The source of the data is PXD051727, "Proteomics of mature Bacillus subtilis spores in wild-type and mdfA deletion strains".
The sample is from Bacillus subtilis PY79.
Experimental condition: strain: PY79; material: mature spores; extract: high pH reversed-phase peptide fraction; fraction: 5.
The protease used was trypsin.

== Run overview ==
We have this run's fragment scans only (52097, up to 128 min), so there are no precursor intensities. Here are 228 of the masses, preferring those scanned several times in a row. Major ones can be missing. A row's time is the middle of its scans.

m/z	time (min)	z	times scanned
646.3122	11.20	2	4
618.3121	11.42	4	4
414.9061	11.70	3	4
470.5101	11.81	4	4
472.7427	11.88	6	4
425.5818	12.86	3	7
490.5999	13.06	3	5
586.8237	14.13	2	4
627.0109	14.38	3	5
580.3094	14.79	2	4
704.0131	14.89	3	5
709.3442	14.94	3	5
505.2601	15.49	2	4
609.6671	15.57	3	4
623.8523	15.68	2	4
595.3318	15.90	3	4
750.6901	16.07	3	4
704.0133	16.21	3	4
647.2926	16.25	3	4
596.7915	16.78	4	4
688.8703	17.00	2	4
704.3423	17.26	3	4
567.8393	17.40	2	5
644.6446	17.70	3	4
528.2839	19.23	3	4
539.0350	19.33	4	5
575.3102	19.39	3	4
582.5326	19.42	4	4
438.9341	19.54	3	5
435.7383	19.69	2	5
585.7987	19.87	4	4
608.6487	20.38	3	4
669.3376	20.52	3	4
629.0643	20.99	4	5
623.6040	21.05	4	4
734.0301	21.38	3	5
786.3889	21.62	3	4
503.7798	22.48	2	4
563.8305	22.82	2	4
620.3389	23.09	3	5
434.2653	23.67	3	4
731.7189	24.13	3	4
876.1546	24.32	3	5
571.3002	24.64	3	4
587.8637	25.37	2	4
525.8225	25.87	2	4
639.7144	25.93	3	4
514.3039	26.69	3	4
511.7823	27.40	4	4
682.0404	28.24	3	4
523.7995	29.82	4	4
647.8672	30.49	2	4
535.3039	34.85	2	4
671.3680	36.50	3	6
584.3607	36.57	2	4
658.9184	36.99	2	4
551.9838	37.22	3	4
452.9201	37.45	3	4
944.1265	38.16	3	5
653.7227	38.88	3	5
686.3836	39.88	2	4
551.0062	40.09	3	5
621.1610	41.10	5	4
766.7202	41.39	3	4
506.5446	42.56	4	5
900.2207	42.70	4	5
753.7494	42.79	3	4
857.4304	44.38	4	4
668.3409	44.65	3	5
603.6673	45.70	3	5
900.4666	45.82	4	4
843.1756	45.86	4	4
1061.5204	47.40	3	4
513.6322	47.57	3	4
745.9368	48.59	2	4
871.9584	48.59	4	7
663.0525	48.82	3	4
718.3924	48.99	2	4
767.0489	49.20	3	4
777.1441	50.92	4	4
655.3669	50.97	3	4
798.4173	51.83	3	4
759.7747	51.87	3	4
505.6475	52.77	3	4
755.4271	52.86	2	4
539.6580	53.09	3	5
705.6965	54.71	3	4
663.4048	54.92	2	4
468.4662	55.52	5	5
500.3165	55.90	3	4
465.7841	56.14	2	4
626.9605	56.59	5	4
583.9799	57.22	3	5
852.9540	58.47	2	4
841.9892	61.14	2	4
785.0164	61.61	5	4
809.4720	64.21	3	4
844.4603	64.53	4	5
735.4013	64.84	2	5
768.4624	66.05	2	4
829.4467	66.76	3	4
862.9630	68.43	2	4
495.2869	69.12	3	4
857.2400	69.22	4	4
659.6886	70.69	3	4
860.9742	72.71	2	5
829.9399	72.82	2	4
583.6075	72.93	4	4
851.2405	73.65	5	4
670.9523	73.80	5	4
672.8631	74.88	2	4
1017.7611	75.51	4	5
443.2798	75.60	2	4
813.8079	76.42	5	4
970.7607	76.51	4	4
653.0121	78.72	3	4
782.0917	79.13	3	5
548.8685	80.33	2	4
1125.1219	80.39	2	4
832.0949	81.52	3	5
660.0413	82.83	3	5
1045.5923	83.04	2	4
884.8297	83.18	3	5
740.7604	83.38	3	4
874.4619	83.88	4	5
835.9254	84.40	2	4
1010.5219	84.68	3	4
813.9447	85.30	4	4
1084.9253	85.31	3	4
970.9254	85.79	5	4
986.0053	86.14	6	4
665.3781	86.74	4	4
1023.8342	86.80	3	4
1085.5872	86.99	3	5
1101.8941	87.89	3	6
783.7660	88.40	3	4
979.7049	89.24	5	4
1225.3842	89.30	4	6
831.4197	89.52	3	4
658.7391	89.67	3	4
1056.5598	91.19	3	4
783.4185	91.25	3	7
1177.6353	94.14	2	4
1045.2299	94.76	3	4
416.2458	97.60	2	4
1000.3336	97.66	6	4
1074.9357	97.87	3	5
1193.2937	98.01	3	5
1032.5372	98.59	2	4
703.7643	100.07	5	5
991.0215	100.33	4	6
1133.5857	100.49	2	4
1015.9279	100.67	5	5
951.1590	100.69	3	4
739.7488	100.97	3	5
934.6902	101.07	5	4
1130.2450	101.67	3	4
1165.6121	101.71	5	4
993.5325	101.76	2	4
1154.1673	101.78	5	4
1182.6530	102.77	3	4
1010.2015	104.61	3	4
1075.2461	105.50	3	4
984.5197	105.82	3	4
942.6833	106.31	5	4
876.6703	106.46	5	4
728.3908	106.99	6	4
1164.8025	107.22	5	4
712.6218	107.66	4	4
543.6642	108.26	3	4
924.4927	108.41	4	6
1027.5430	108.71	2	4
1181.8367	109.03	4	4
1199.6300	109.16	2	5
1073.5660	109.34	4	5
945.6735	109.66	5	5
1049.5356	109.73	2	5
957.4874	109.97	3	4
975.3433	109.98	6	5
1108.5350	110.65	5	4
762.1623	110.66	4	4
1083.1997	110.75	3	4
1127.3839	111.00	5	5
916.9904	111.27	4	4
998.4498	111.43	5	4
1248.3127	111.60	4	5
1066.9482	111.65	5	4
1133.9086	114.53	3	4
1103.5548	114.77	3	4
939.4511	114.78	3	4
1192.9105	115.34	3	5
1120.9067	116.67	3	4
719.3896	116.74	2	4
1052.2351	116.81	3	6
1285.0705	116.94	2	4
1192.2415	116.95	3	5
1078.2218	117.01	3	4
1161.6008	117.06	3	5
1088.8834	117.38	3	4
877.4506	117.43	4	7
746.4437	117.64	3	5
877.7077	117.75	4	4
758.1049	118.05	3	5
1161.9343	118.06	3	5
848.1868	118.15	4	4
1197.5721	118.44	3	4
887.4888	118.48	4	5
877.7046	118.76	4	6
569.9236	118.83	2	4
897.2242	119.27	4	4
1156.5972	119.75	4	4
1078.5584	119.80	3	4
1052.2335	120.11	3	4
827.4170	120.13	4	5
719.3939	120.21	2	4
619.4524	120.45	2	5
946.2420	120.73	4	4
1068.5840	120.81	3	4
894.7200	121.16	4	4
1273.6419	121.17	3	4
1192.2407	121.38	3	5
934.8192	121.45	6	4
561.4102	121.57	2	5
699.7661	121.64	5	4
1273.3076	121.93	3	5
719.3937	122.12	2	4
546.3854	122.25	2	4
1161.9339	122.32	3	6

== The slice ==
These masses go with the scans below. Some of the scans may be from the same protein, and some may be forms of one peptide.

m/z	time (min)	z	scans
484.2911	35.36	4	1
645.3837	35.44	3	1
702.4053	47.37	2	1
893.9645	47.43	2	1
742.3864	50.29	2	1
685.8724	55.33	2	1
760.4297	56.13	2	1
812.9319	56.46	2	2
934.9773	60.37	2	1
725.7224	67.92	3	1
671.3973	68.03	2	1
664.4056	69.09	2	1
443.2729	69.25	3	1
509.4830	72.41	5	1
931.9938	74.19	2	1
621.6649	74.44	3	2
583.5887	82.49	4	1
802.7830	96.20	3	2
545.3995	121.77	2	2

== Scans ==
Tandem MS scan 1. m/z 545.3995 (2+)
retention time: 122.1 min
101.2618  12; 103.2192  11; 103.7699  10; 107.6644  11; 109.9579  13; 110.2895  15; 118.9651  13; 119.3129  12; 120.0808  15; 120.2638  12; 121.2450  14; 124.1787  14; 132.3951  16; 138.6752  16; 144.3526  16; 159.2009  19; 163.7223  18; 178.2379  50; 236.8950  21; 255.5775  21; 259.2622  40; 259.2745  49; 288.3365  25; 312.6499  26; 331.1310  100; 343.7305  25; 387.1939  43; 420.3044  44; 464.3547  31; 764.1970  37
Best hit: unidentified

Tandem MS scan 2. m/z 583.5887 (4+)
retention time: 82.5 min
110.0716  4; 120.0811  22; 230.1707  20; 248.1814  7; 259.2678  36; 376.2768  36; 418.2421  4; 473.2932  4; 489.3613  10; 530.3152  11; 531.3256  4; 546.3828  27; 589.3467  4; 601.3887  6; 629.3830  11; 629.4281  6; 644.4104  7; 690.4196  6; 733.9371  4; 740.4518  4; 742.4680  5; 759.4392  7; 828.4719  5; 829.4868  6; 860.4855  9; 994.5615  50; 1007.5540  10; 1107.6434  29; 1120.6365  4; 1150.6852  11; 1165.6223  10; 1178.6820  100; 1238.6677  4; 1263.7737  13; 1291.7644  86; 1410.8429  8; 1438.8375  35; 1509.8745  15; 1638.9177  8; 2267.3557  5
Best hit: [TMT6plex]-YK[TMT6plex]EDIALFAEM[Oxidation]GLK[TMT6plex] (0.99)
Peak labels: F immonium = 120.0811; cleaved tag = 230.1707; y1 = 376.2768; y2 = 489.3613; y3 = 546.3828; b4 = 994.5615; b5 = 1107.6434; a6 = 1150.6852; b6 = 1178.6820; a7 = 1263.7737; b7 = 1291.7644; a8 = 1410.8429; b8 = 1438.8375; b9 = 1509.8745; b10 = 1638.9177

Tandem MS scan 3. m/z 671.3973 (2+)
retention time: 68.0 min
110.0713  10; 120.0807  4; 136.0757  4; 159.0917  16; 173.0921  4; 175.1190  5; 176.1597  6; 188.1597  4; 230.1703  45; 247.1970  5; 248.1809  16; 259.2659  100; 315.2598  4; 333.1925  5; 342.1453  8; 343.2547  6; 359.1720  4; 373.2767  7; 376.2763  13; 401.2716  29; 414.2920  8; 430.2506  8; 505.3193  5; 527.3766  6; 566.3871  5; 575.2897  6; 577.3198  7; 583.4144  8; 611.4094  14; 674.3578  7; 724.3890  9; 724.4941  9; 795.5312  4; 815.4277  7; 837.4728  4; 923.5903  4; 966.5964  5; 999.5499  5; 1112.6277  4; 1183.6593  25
Best hit: [TMT6plex]-AEFFIEK[TMT6plex] (0.90)
Peak labels: F immonium = 120.0807; cleaved tag = 230.1703; y1 = 376.2763; b2 = 430.2506; y2 = 505.3193; b3 = 577.3198; b4 = 724.3890; b5 = 837.4728

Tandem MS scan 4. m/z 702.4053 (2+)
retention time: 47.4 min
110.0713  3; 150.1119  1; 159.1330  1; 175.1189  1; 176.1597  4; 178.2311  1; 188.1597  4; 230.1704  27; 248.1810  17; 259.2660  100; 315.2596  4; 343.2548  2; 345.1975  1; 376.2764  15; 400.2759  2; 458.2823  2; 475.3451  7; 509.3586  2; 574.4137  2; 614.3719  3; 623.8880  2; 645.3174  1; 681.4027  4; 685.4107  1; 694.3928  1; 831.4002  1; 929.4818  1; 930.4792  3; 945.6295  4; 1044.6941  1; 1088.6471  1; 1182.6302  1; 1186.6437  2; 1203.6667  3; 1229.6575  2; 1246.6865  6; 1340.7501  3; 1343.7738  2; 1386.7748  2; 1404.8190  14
Best hit: [TMT6plex]-LGVDEADVK[TMT6plex] (0.90)
Peak labels: cleaved tag = 230.1704; a1 = 315.2596; b1 = 343.2548; y1 = 376.2764; b2 = 400.2759; y2 = 475.3451; b4 = 614.3719; b7 = 929.4818

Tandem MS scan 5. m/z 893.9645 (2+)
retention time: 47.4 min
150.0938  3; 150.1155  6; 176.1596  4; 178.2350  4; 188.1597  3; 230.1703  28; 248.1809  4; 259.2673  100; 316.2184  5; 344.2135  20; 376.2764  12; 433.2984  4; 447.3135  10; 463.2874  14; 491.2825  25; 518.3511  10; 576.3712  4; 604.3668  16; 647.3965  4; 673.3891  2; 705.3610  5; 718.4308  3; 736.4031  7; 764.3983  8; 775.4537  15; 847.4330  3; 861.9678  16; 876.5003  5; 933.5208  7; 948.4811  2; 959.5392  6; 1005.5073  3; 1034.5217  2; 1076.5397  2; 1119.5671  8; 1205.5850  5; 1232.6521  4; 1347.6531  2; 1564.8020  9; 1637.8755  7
Best hit: [TMT6plex]-NFIC[Carbamidomethyl]M[Oxidation]TGAEAAK[TMT6plex] (0.99)
Peak labels: cleaved tag = 230.1703; a1 = 316.2184; b1 = 344.2135; y1 = 376.2764; y2 = 447.3135; a2 = 463.2874; b2 = 491.2825; y3 = 518.3511; a3 = 576.3712; b3 = 604.3668; y4 = 647.3965; y5 = 718.4308; a4 = 736.4031; b4 = 764.3983; y6 = 775.4537; b5-CH4SO = 847.4330; precursor-CH4SO(2+) = 861.9678; y7 = 876.5003; b6-CH4SO = 948.4811; y8-CH4SO = 959.5392; b7-CH4SO = 1005.5073; b8-CH4SO = 1076.5397; y9-CH4SO = 1119.5671; b9-CH4SO = 1205.5850; y10-CH4SO = 1232.6521; b11-CH4SO = 1347.6531

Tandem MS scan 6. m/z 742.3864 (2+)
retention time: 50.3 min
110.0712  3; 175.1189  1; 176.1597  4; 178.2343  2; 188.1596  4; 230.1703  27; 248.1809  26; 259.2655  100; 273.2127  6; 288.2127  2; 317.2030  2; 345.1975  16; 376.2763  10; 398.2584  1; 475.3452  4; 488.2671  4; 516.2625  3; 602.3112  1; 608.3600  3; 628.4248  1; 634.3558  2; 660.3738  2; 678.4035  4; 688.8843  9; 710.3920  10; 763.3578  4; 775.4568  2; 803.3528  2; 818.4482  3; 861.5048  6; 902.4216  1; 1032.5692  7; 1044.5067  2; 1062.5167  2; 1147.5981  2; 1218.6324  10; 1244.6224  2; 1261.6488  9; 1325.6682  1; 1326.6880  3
Best hit: unassigned

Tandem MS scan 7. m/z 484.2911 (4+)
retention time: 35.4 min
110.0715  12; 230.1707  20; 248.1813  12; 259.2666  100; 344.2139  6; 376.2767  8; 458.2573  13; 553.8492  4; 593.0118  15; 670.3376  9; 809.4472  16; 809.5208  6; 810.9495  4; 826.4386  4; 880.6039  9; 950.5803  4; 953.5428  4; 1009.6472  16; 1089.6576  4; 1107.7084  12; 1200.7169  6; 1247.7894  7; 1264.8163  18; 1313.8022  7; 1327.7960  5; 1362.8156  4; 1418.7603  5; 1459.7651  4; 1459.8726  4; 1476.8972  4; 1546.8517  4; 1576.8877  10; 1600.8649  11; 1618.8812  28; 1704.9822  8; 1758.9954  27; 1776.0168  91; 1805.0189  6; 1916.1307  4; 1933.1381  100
Best hit: [TMT6plex]-NNPDRVEFK[TMT6plex]K[TMT6plex] (0.99)
Peak labels: cleaved tag = 230.1707; b1 = 344.2139; y1 = 376.2767; b2 = 458.2573; b4 = 670.3376; b5 = 826.4386; y3 = 880.6039; y4 = 1009.6472; y6-NH3 = 1247.7894; y6 = 1264.8163; y7-NH3 = 1362.8156; y8-NH3 = 1459.8726; y8 = 1476.8972

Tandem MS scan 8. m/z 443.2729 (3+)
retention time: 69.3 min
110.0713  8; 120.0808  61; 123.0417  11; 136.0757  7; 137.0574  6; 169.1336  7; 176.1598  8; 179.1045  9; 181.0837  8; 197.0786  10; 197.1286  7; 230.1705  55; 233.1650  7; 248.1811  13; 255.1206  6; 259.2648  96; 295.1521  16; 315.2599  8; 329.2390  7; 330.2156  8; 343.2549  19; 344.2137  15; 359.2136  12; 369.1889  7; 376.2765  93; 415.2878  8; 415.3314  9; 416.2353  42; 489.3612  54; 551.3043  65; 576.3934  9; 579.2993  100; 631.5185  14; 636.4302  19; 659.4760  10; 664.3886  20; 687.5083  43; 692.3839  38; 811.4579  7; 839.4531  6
Best hit: [TMT6plex]-EGYLFIK[TMT6plex] (0.99)
Peak labels: F immonium = 120.0808; Y immonium = 136.0757; cleaved tag = 230.1705; b1 = 359.2136; y1 = 376.2765; b2 = 416.2353; y2 = 489.3612; a3 = 551.3043; b3 = 579.2993; y3 = 636.4302; a4 = 664.3886; b4 = 692.3839; a5 = 811.4579; b5 = 839.4531

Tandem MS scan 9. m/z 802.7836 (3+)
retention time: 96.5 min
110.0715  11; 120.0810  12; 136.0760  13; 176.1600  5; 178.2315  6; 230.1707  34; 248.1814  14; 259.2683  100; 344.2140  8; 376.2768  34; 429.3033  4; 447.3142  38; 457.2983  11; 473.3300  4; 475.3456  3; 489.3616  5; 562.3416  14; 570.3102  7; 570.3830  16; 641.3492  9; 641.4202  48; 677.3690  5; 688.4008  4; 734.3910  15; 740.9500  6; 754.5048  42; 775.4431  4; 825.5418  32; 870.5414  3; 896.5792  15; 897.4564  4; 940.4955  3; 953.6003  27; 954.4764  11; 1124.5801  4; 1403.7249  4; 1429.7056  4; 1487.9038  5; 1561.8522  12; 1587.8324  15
Best hit: unknown
Some peaks fit a peptide that may have been co-isolated: [TMT6plex]-NIIALAAGITDGLGYGDNAK[TMT6plex], charge 3, m/z 802.45; its peaks: y1 = 376.2768; y2 = 447.3142; b2 = 457.2983; b3 = 570.3830; b4 = 641.4202; b5 = 754.5048; b6 = 825.5418; b7 = 896.5792; b8 = 953.6003

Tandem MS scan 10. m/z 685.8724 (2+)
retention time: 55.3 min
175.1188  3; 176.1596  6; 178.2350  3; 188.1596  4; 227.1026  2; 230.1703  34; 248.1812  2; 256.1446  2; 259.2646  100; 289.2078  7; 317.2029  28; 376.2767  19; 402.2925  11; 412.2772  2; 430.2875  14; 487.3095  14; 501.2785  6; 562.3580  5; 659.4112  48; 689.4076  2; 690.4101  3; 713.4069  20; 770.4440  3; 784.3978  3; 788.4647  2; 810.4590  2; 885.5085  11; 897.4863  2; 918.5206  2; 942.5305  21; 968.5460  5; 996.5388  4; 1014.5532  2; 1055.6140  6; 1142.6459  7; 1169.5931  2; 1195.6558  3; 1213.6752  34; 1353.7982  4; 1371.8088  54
Best hit: no confident match

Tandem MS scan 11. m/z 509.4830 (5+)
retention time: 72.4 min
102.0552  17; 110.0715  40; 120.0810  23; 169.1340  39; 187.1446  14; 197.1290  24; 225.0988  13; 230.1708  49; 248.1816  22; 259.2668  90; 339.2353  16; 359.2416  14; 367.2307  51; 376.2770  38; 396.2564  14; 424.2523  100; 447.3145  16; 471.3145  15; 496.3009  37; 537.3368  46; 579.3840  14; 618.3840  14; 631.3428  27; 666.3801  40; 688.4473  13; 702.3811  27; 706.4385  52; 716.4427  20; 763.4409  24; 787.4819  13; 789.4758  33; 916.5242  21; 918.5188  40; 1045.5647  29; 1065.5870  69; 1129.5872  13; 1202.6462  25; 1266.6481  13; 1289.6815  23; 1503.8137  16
Best hit: [TMT6plex]-HGIEPVITLSHFEM[Oxidation]PLHLAR isolated at M+1 (0.99)
Peak labels: E immonium = 102.0552; H immonium = 110.0715; F immonium = 120.0810; int(PV-CO) = 169.1340; int(PV) = 197.1290; int(SH) = 225.0988; cleaved tag = 230.1708; a1 = 339.2353; y3 = 359.2416; b1 = 367.2307; a2 = 396.2564; b2 = 424.2523; y4 = 496.3009; b3 = 537.3368; b4 = 666.3801; y6 = 706.4385; y7-CH4SO = 789.4758; y8-CH4SO = 918.5188; y9-CH4SO = 1065.5870; y9 = 1129.5872; y10-CH4SO = 1202.6462; y10 = 1266.6481; y11-CH4SO = 1289.6815; y13-CH4SO = 1503.8137

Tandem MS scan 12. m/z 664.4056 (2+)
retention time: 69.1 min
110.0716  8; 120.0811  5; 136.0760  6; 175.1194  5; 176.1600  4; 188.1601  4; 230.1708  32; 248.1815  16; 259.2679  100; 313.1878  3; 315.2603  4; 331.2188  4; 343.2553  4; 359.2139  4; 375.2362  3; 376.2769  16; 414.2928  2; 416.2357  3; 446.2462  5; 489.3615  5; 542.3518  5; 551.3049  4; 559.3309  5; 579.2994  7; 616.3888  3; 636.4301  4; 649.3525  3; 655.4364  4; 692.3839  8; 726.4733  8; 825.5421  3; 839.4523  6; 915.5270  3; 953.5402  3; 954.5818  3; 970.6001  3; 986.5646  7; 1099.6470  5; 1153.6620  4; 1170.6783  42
The same neutral mass as scan 8, at another charge and at about the same time. Recurring here: scan 8's b1, b2, b3, b4, b5, y1, y2 and y3.
Best hit: [TMT6plex]-EGYLFIK[TMT6plex] (0.99)
Peak labels: F immonium = 120.0811; Y immonium = 136.0760; cleaved tag = 230.1708; a1 = 331.2188; b1 = 359.2139; y1 = 376.2769; b2 = 416.2357; y2 = 489.3615; a3 = 551.3049; b3 = 579.2994; y3 = 636.4301; b4 = 692.3839; b5 = 839.4523
Likely also present: [TMT6plex]-LAQLAVESIR, charge 2, m/z 664.91; its peaks: y1 = 175.1194; y3 = 375.2362; b2 = 414.2928; b3 = 542.3518; b4 = 655.4364; b5 = 726.4733; b6 = 825.5421; y8 = 915.5270; b7 = 954.5818; y9 = 986.5646

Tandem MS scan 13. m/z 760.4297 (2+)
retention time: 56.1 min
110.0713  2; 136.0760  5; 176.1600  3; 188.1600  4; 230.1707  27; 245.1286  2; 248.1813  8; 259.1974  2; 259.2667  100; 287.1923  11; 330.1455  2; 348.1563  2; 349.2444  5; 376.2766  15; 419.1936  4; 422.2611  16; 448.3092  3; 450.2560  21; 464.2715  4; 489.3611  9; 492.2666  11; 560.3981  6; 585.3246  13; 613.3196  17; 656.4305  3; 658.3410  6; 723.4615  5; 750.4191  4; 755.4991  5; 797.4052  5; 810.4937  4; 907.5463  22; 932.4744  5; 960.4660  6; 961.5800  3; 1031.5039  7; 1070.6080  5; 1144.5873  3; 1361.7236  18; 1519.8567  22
Best hit: [TMT6plex]-GYYPSYALK[TMT6plex] (0.99)
Peak labels: Y immonium = 136.0760; cleaved tag = 230.1707; a1 = 259.1974; b1 = 287.1923; int(YPS-H2O) = 330.1455; int(YPS) = 348.1563; y1 = 376.2766; int(PSYA) = 419.1936; a2 = 422.2611; b2 = 450.2560; y2 = 489.3611; y3 = 560.3981; a3 = 585.3246; b3 = 613.3196; y4 = 723.4615; b5 = 797.4052; y5 = 810.4937; y6 = 907.5463; a6 = 932.4744; b6 = 960.4660; b7 = 1031.5039; y7 = 1070.6080; b8 = 1144.5873; precursor = 1519.8567

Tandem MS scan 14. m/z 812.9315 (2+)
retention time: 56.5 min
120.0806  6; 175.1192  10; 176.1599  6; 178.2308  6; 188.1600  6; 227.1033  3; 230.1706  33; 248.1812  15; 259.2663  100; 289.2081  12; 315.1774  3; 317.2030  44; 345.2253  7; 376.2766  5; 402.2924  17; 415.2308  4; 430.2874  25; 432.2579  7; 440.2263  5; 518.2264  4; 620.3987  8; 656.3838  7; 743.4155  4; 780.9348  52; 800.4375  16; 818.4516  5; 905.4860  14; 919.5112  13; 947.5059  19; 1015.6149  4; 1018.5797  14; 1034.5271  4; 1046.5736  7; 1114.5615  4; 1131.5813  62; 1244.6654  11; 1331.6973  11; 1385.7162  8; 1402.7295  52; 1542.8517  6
Best hit: [TMT6plex]-SLPESGFVM[Oxidation]SGIR (0.99)
Peak labels: F immonium = 120.0806; y1 = 175.1192; cleaved tag = 230.1706; a1 = 289.2081; b1 = 317.2030; y3 = 345.2253; a2 = 402.2924; y4-NH3 = 415.2308; b2 = 430.2874; y4 = 432.2579; int(PESGF) = 518.2264; b4 = 656.3838; b5 = 743.4155; precursor-CH4SO(2+) = 780.9348; b6 = 800.4375; y8-CH4SO = 818.4516; y9-CH4SO = 905.4860; a7 = 919.5112; b7 = 947.5059; a8 = 1018.5797; y10-CH4SO = 1034.5271; b8 = 1046.5736; y11-CH4SO = 1131.5813; y12-CH4SO = 1244.6654

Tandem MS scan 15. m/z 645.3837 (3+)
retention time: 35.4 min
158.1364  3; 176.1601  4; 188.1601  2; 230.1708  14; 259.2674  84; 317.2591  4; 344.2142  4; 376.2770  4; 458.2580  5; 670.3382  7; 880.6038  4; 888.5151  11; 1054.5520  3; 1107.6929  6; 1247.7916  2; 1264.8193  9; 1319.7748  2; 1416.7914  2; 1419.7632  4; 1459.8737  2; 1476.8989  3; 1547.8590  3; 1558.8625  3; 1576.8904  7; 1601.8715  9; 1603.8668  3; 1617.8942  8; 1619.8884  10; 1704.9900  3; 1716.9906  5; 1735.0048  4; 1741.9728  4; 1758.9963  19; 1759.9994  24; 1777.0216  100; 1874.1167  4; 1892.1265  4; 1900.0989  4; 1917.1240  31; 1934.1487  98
Same neutral mass as scan 7, in a different charge state and at about the same time. Shared peaks include scan 7's b1, b2, b4, y1, y3, y6 and y8.
Best hit: [TMT6plex]-NNPDRVEFK[TMT6plex]K[TMT6plex] (0.90)
Peak labels: cleaved tag = 230.1708; b1 = 344.2142; y1 = 376.2770; b2 = 458.2580; b4 = 670.3382; y3 = 880.6038; b7 = 1054.5520; y6-NH3 = 1247.7916; y6 = 1264.8193; y8-NH3 = 1459.8737; y8 = 1476.8989; precursor = 1934.1487

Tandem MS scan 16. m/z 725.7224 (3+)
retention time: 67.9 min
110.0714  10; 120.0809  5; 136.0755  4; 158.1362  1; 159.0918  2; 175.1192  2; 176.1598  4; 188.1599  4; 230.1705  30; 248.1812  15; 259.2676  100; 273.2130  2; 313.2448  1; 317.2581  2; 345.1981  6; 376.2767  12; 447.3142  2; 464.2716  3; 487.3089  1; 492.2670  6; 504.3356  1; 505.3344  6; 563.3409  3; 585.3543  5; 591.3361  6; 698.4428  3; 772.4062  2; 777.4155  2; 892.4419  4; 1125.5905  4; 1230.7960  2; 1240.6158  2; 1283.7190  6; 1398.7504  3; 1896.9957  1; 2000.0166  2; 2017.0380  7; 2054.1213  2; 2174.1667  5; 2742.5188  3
Best hit: [TMT6plex]-DFVWN[Deamidated]NC[Carbamidomethyl]EFK[TMT6plex]K[TMT6plex] (0.99)
Peak labels: F immonium = 120.0809; W immonium = 159.0918; cleaved tag = 230.1705; b1 = 345.1981; y1 = 376.2767; a2 = 464.2716; b2 = 492.2670; a3 = 563.3409; b3 = 591.3361; b4 = 777.4155; b5 = 892.4419; y6 = 1283.7190; y7 = 1398.7504

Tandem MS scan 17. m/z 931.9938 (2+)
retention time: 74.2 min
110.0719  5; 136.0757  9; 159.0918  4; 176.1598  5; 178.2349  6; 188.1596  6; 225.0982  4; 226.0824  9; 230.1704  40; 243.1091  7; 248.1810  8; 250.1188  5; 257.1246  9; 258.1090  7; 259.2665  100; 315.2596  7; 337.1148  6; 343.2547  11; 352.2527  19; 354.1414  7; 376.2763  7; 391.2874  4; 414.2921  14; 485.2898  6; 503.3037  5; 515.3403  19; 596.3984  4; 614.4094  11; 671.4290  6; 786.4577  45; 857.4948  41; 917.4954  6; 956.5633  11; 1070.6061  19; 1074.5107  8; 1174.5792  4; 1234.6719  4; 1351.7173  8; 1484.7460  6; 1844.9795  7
Best hit: [TMT6plex]-IATVGDAVNYIQNQQ (0.99)
Peak labels: Y immonium = 136.0757; cleaved tag = 230.1704; y2-H2O = 257.1246; y2-NH3 = 258.1090; a1 = 315.2596; b1 = 343.2547; b2 = 414.2921; b3 = 515.3403; b4-H2O = 596.3984; b4 = 614.4094; b5 = 671.4290; b6 = 786.4577; b7 = 857.4948; b8 = 956.5633; b9 = 1070.6061

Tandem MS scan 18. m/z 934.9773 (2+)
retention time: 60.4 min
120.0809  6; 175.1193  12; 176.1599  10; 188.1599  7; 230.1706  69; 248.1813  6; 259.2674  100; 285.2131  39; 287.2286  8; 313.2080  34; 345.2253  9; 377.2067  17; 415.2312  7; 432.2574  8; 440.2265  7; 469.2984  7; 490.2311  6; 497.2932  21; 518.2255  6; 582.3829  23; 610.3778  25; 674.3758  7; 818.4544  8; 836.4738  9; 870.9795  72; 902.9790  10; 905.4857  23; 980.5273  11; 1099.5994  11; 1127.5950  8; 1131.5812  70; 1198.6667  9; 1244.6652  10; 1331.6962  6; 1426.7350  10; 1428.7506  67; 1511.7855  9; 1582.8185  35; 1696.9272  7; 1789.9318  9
Compared with scan 14, this peptide measures about 244.09 Da heavier. Recurring here: scan 14's y1, y3 and y4. Shifted by that mass: that scan's b2 to 674.3758 (b4 here).
Best hit: [TMT6plex]-M[Oxidation]PSLPESGFVM[Oxidation]SGIR (0.90)
Peak labels: F immonium = 120.0809; y1 = 175.1193; cleaved tag = 230.1706; y3 = 345.2253; b1 = 377.2067; y4-NH3 = 415.2312; y4 = 432.2574; b3-CH4SO = 497.2932; b4-CH4SO = 610.3778; b4 = 674.3758; y8-CH4SO = 818.4544; b6-CH4SO = 836.4738; precursor-CH4SO(2+) = 902.9790; y9-CH4SO = 905.4857; b8-CH4SO = 980.5273; b9-CH4SO = 1127.5950; y11-CH4SO = 1131.5812; y12-CH4SO = 1244.6652; y13-CH4SO = 1331.6962; y14-CH4SO = 1428.7506

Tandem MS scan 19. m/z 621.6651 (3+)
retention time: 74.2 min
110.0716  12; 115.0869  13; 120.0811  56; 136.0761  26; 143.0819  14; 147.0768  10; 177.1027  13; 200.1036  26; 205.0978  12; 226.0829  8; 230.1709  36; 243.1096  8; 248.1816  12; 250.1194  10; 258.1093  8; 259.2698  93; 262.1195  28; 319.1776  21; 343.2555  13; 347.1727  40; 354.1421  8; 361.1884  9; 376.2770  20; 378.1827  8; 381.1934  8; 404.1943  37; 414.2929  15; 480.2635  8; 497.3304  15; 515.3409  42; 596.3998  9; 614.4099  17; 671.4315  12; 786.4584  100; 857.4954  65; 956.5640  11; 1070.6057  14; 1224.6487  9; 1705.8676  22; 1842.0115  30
The same neutral mass as scan 17, in a different charge state and at about the same time. Shared peaks include that scan's b2, b3, b4, b5, b6, b7, b8 and b9.
Best hit: [TMT6plex]-IATVGDAVNYIQNQQ (0.99)
Peak labels: Y immonium = 136.0761; y1 = 147.0768; cleaved tag = 230.1709; y2-NH3 = 258.1093; b1 = 343.2555; b2 = 414.2929; b3-H2O = 497.3304; b3 = 515.3409; b4-H2O = 596.3998; b4 = 614.4099; b5 = 671.4315; b6 = 786.4584; b7 = 857.4954; b8 = 956.5640; b9 = 1070.6057

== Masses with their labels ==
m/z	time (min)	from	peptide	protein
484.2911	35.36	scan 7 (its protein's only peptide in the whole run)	[TMT6plex]-NNPDRVEFK[TMT6plex]K[TMT6plex]	rpmGA (rests on one peptide)
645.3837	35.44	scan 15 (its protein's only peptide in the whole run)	[TMT6plex]-NNPDRVEFK[TMT6plex]K[TMT6plex]	rpmGA (rests on one peptide)
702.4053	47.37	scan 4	[TMT6plex]-LGVDEADVK[TMT6plex]	acpA
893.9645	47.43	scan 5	[TMT6plex]-NFIC[Carbamidomethyl]M[Oxidation]TGAEAAK[TMT6plex]	cypC
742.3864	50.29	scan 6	unknown	-
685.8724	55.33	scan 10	unknown	-
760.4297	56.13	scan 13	[TMT6plex]-GYYPSYALK[TMT6plex]	bglA
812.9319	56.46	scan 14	[TMT6plex]-SLPESGFVM[Oxidation]SGIR	cypC
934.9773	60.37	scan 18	[TMT6plex]-M[Oxidation]PSLPESGFVM[Oxidation]SGIR	cypC
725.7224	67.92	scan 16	[TMT6plex]-DFVWN[Deamidated]NC[Carbamidomethyl]EFK[TMT6plex]K[TMT6plex]	cypC
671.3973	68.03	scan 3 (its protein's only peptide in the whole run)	[TMT6plex]-AEFFIEK[TMT6plex]	mtnU (rests on one peptide)
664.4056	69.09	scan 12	[TMT6plex]-EGYLFIK[TMT6plex]	cypC
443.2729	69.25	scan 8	[TMT6plex]-EGYLFIK[TMT6plex]	cypC
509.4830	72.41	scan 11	[TMT6plex]-HGIEPVITLSHFEM[Oxidation]PLHLAR isolated at M+1	bglA
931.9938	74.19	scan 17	[TMT6plex]-IATVGDAVNYIQNQQ	acpA
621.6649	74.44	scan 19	[TMT6plex]-IATVGDAVNYIQNQQ	acpA
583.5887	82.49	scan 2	[TMT6plex]-YK[TMT6plex]EDIALFAEM[Oxidation]GLK[TMT6plex]	bglA
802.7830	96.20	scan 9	unknown	-
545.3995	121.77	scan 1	unknown	-

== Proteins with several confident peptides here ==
- Scans 2, 11 and 13: 3 peptides of Aryl-phospho-beta-D-glucosidase BglA (bglA, P42973). These scans cover residues 69-82, 120-139 and 273-281 of its 479 residues.
- Scans 4, 17 and 19: 2 peptides of Acyl carrier protein (acpA, P80643). These scans cover residues 16-24 and 63-77 of its 77 residues.
- Scans 5, 8, 12, 14, 16 and 18: 5 peptides of Fatty-acid peroxygenase (cypC, O31440). These scans cover residues 20-26, 45-56, 300-310 and 400-414 of its 417 residues.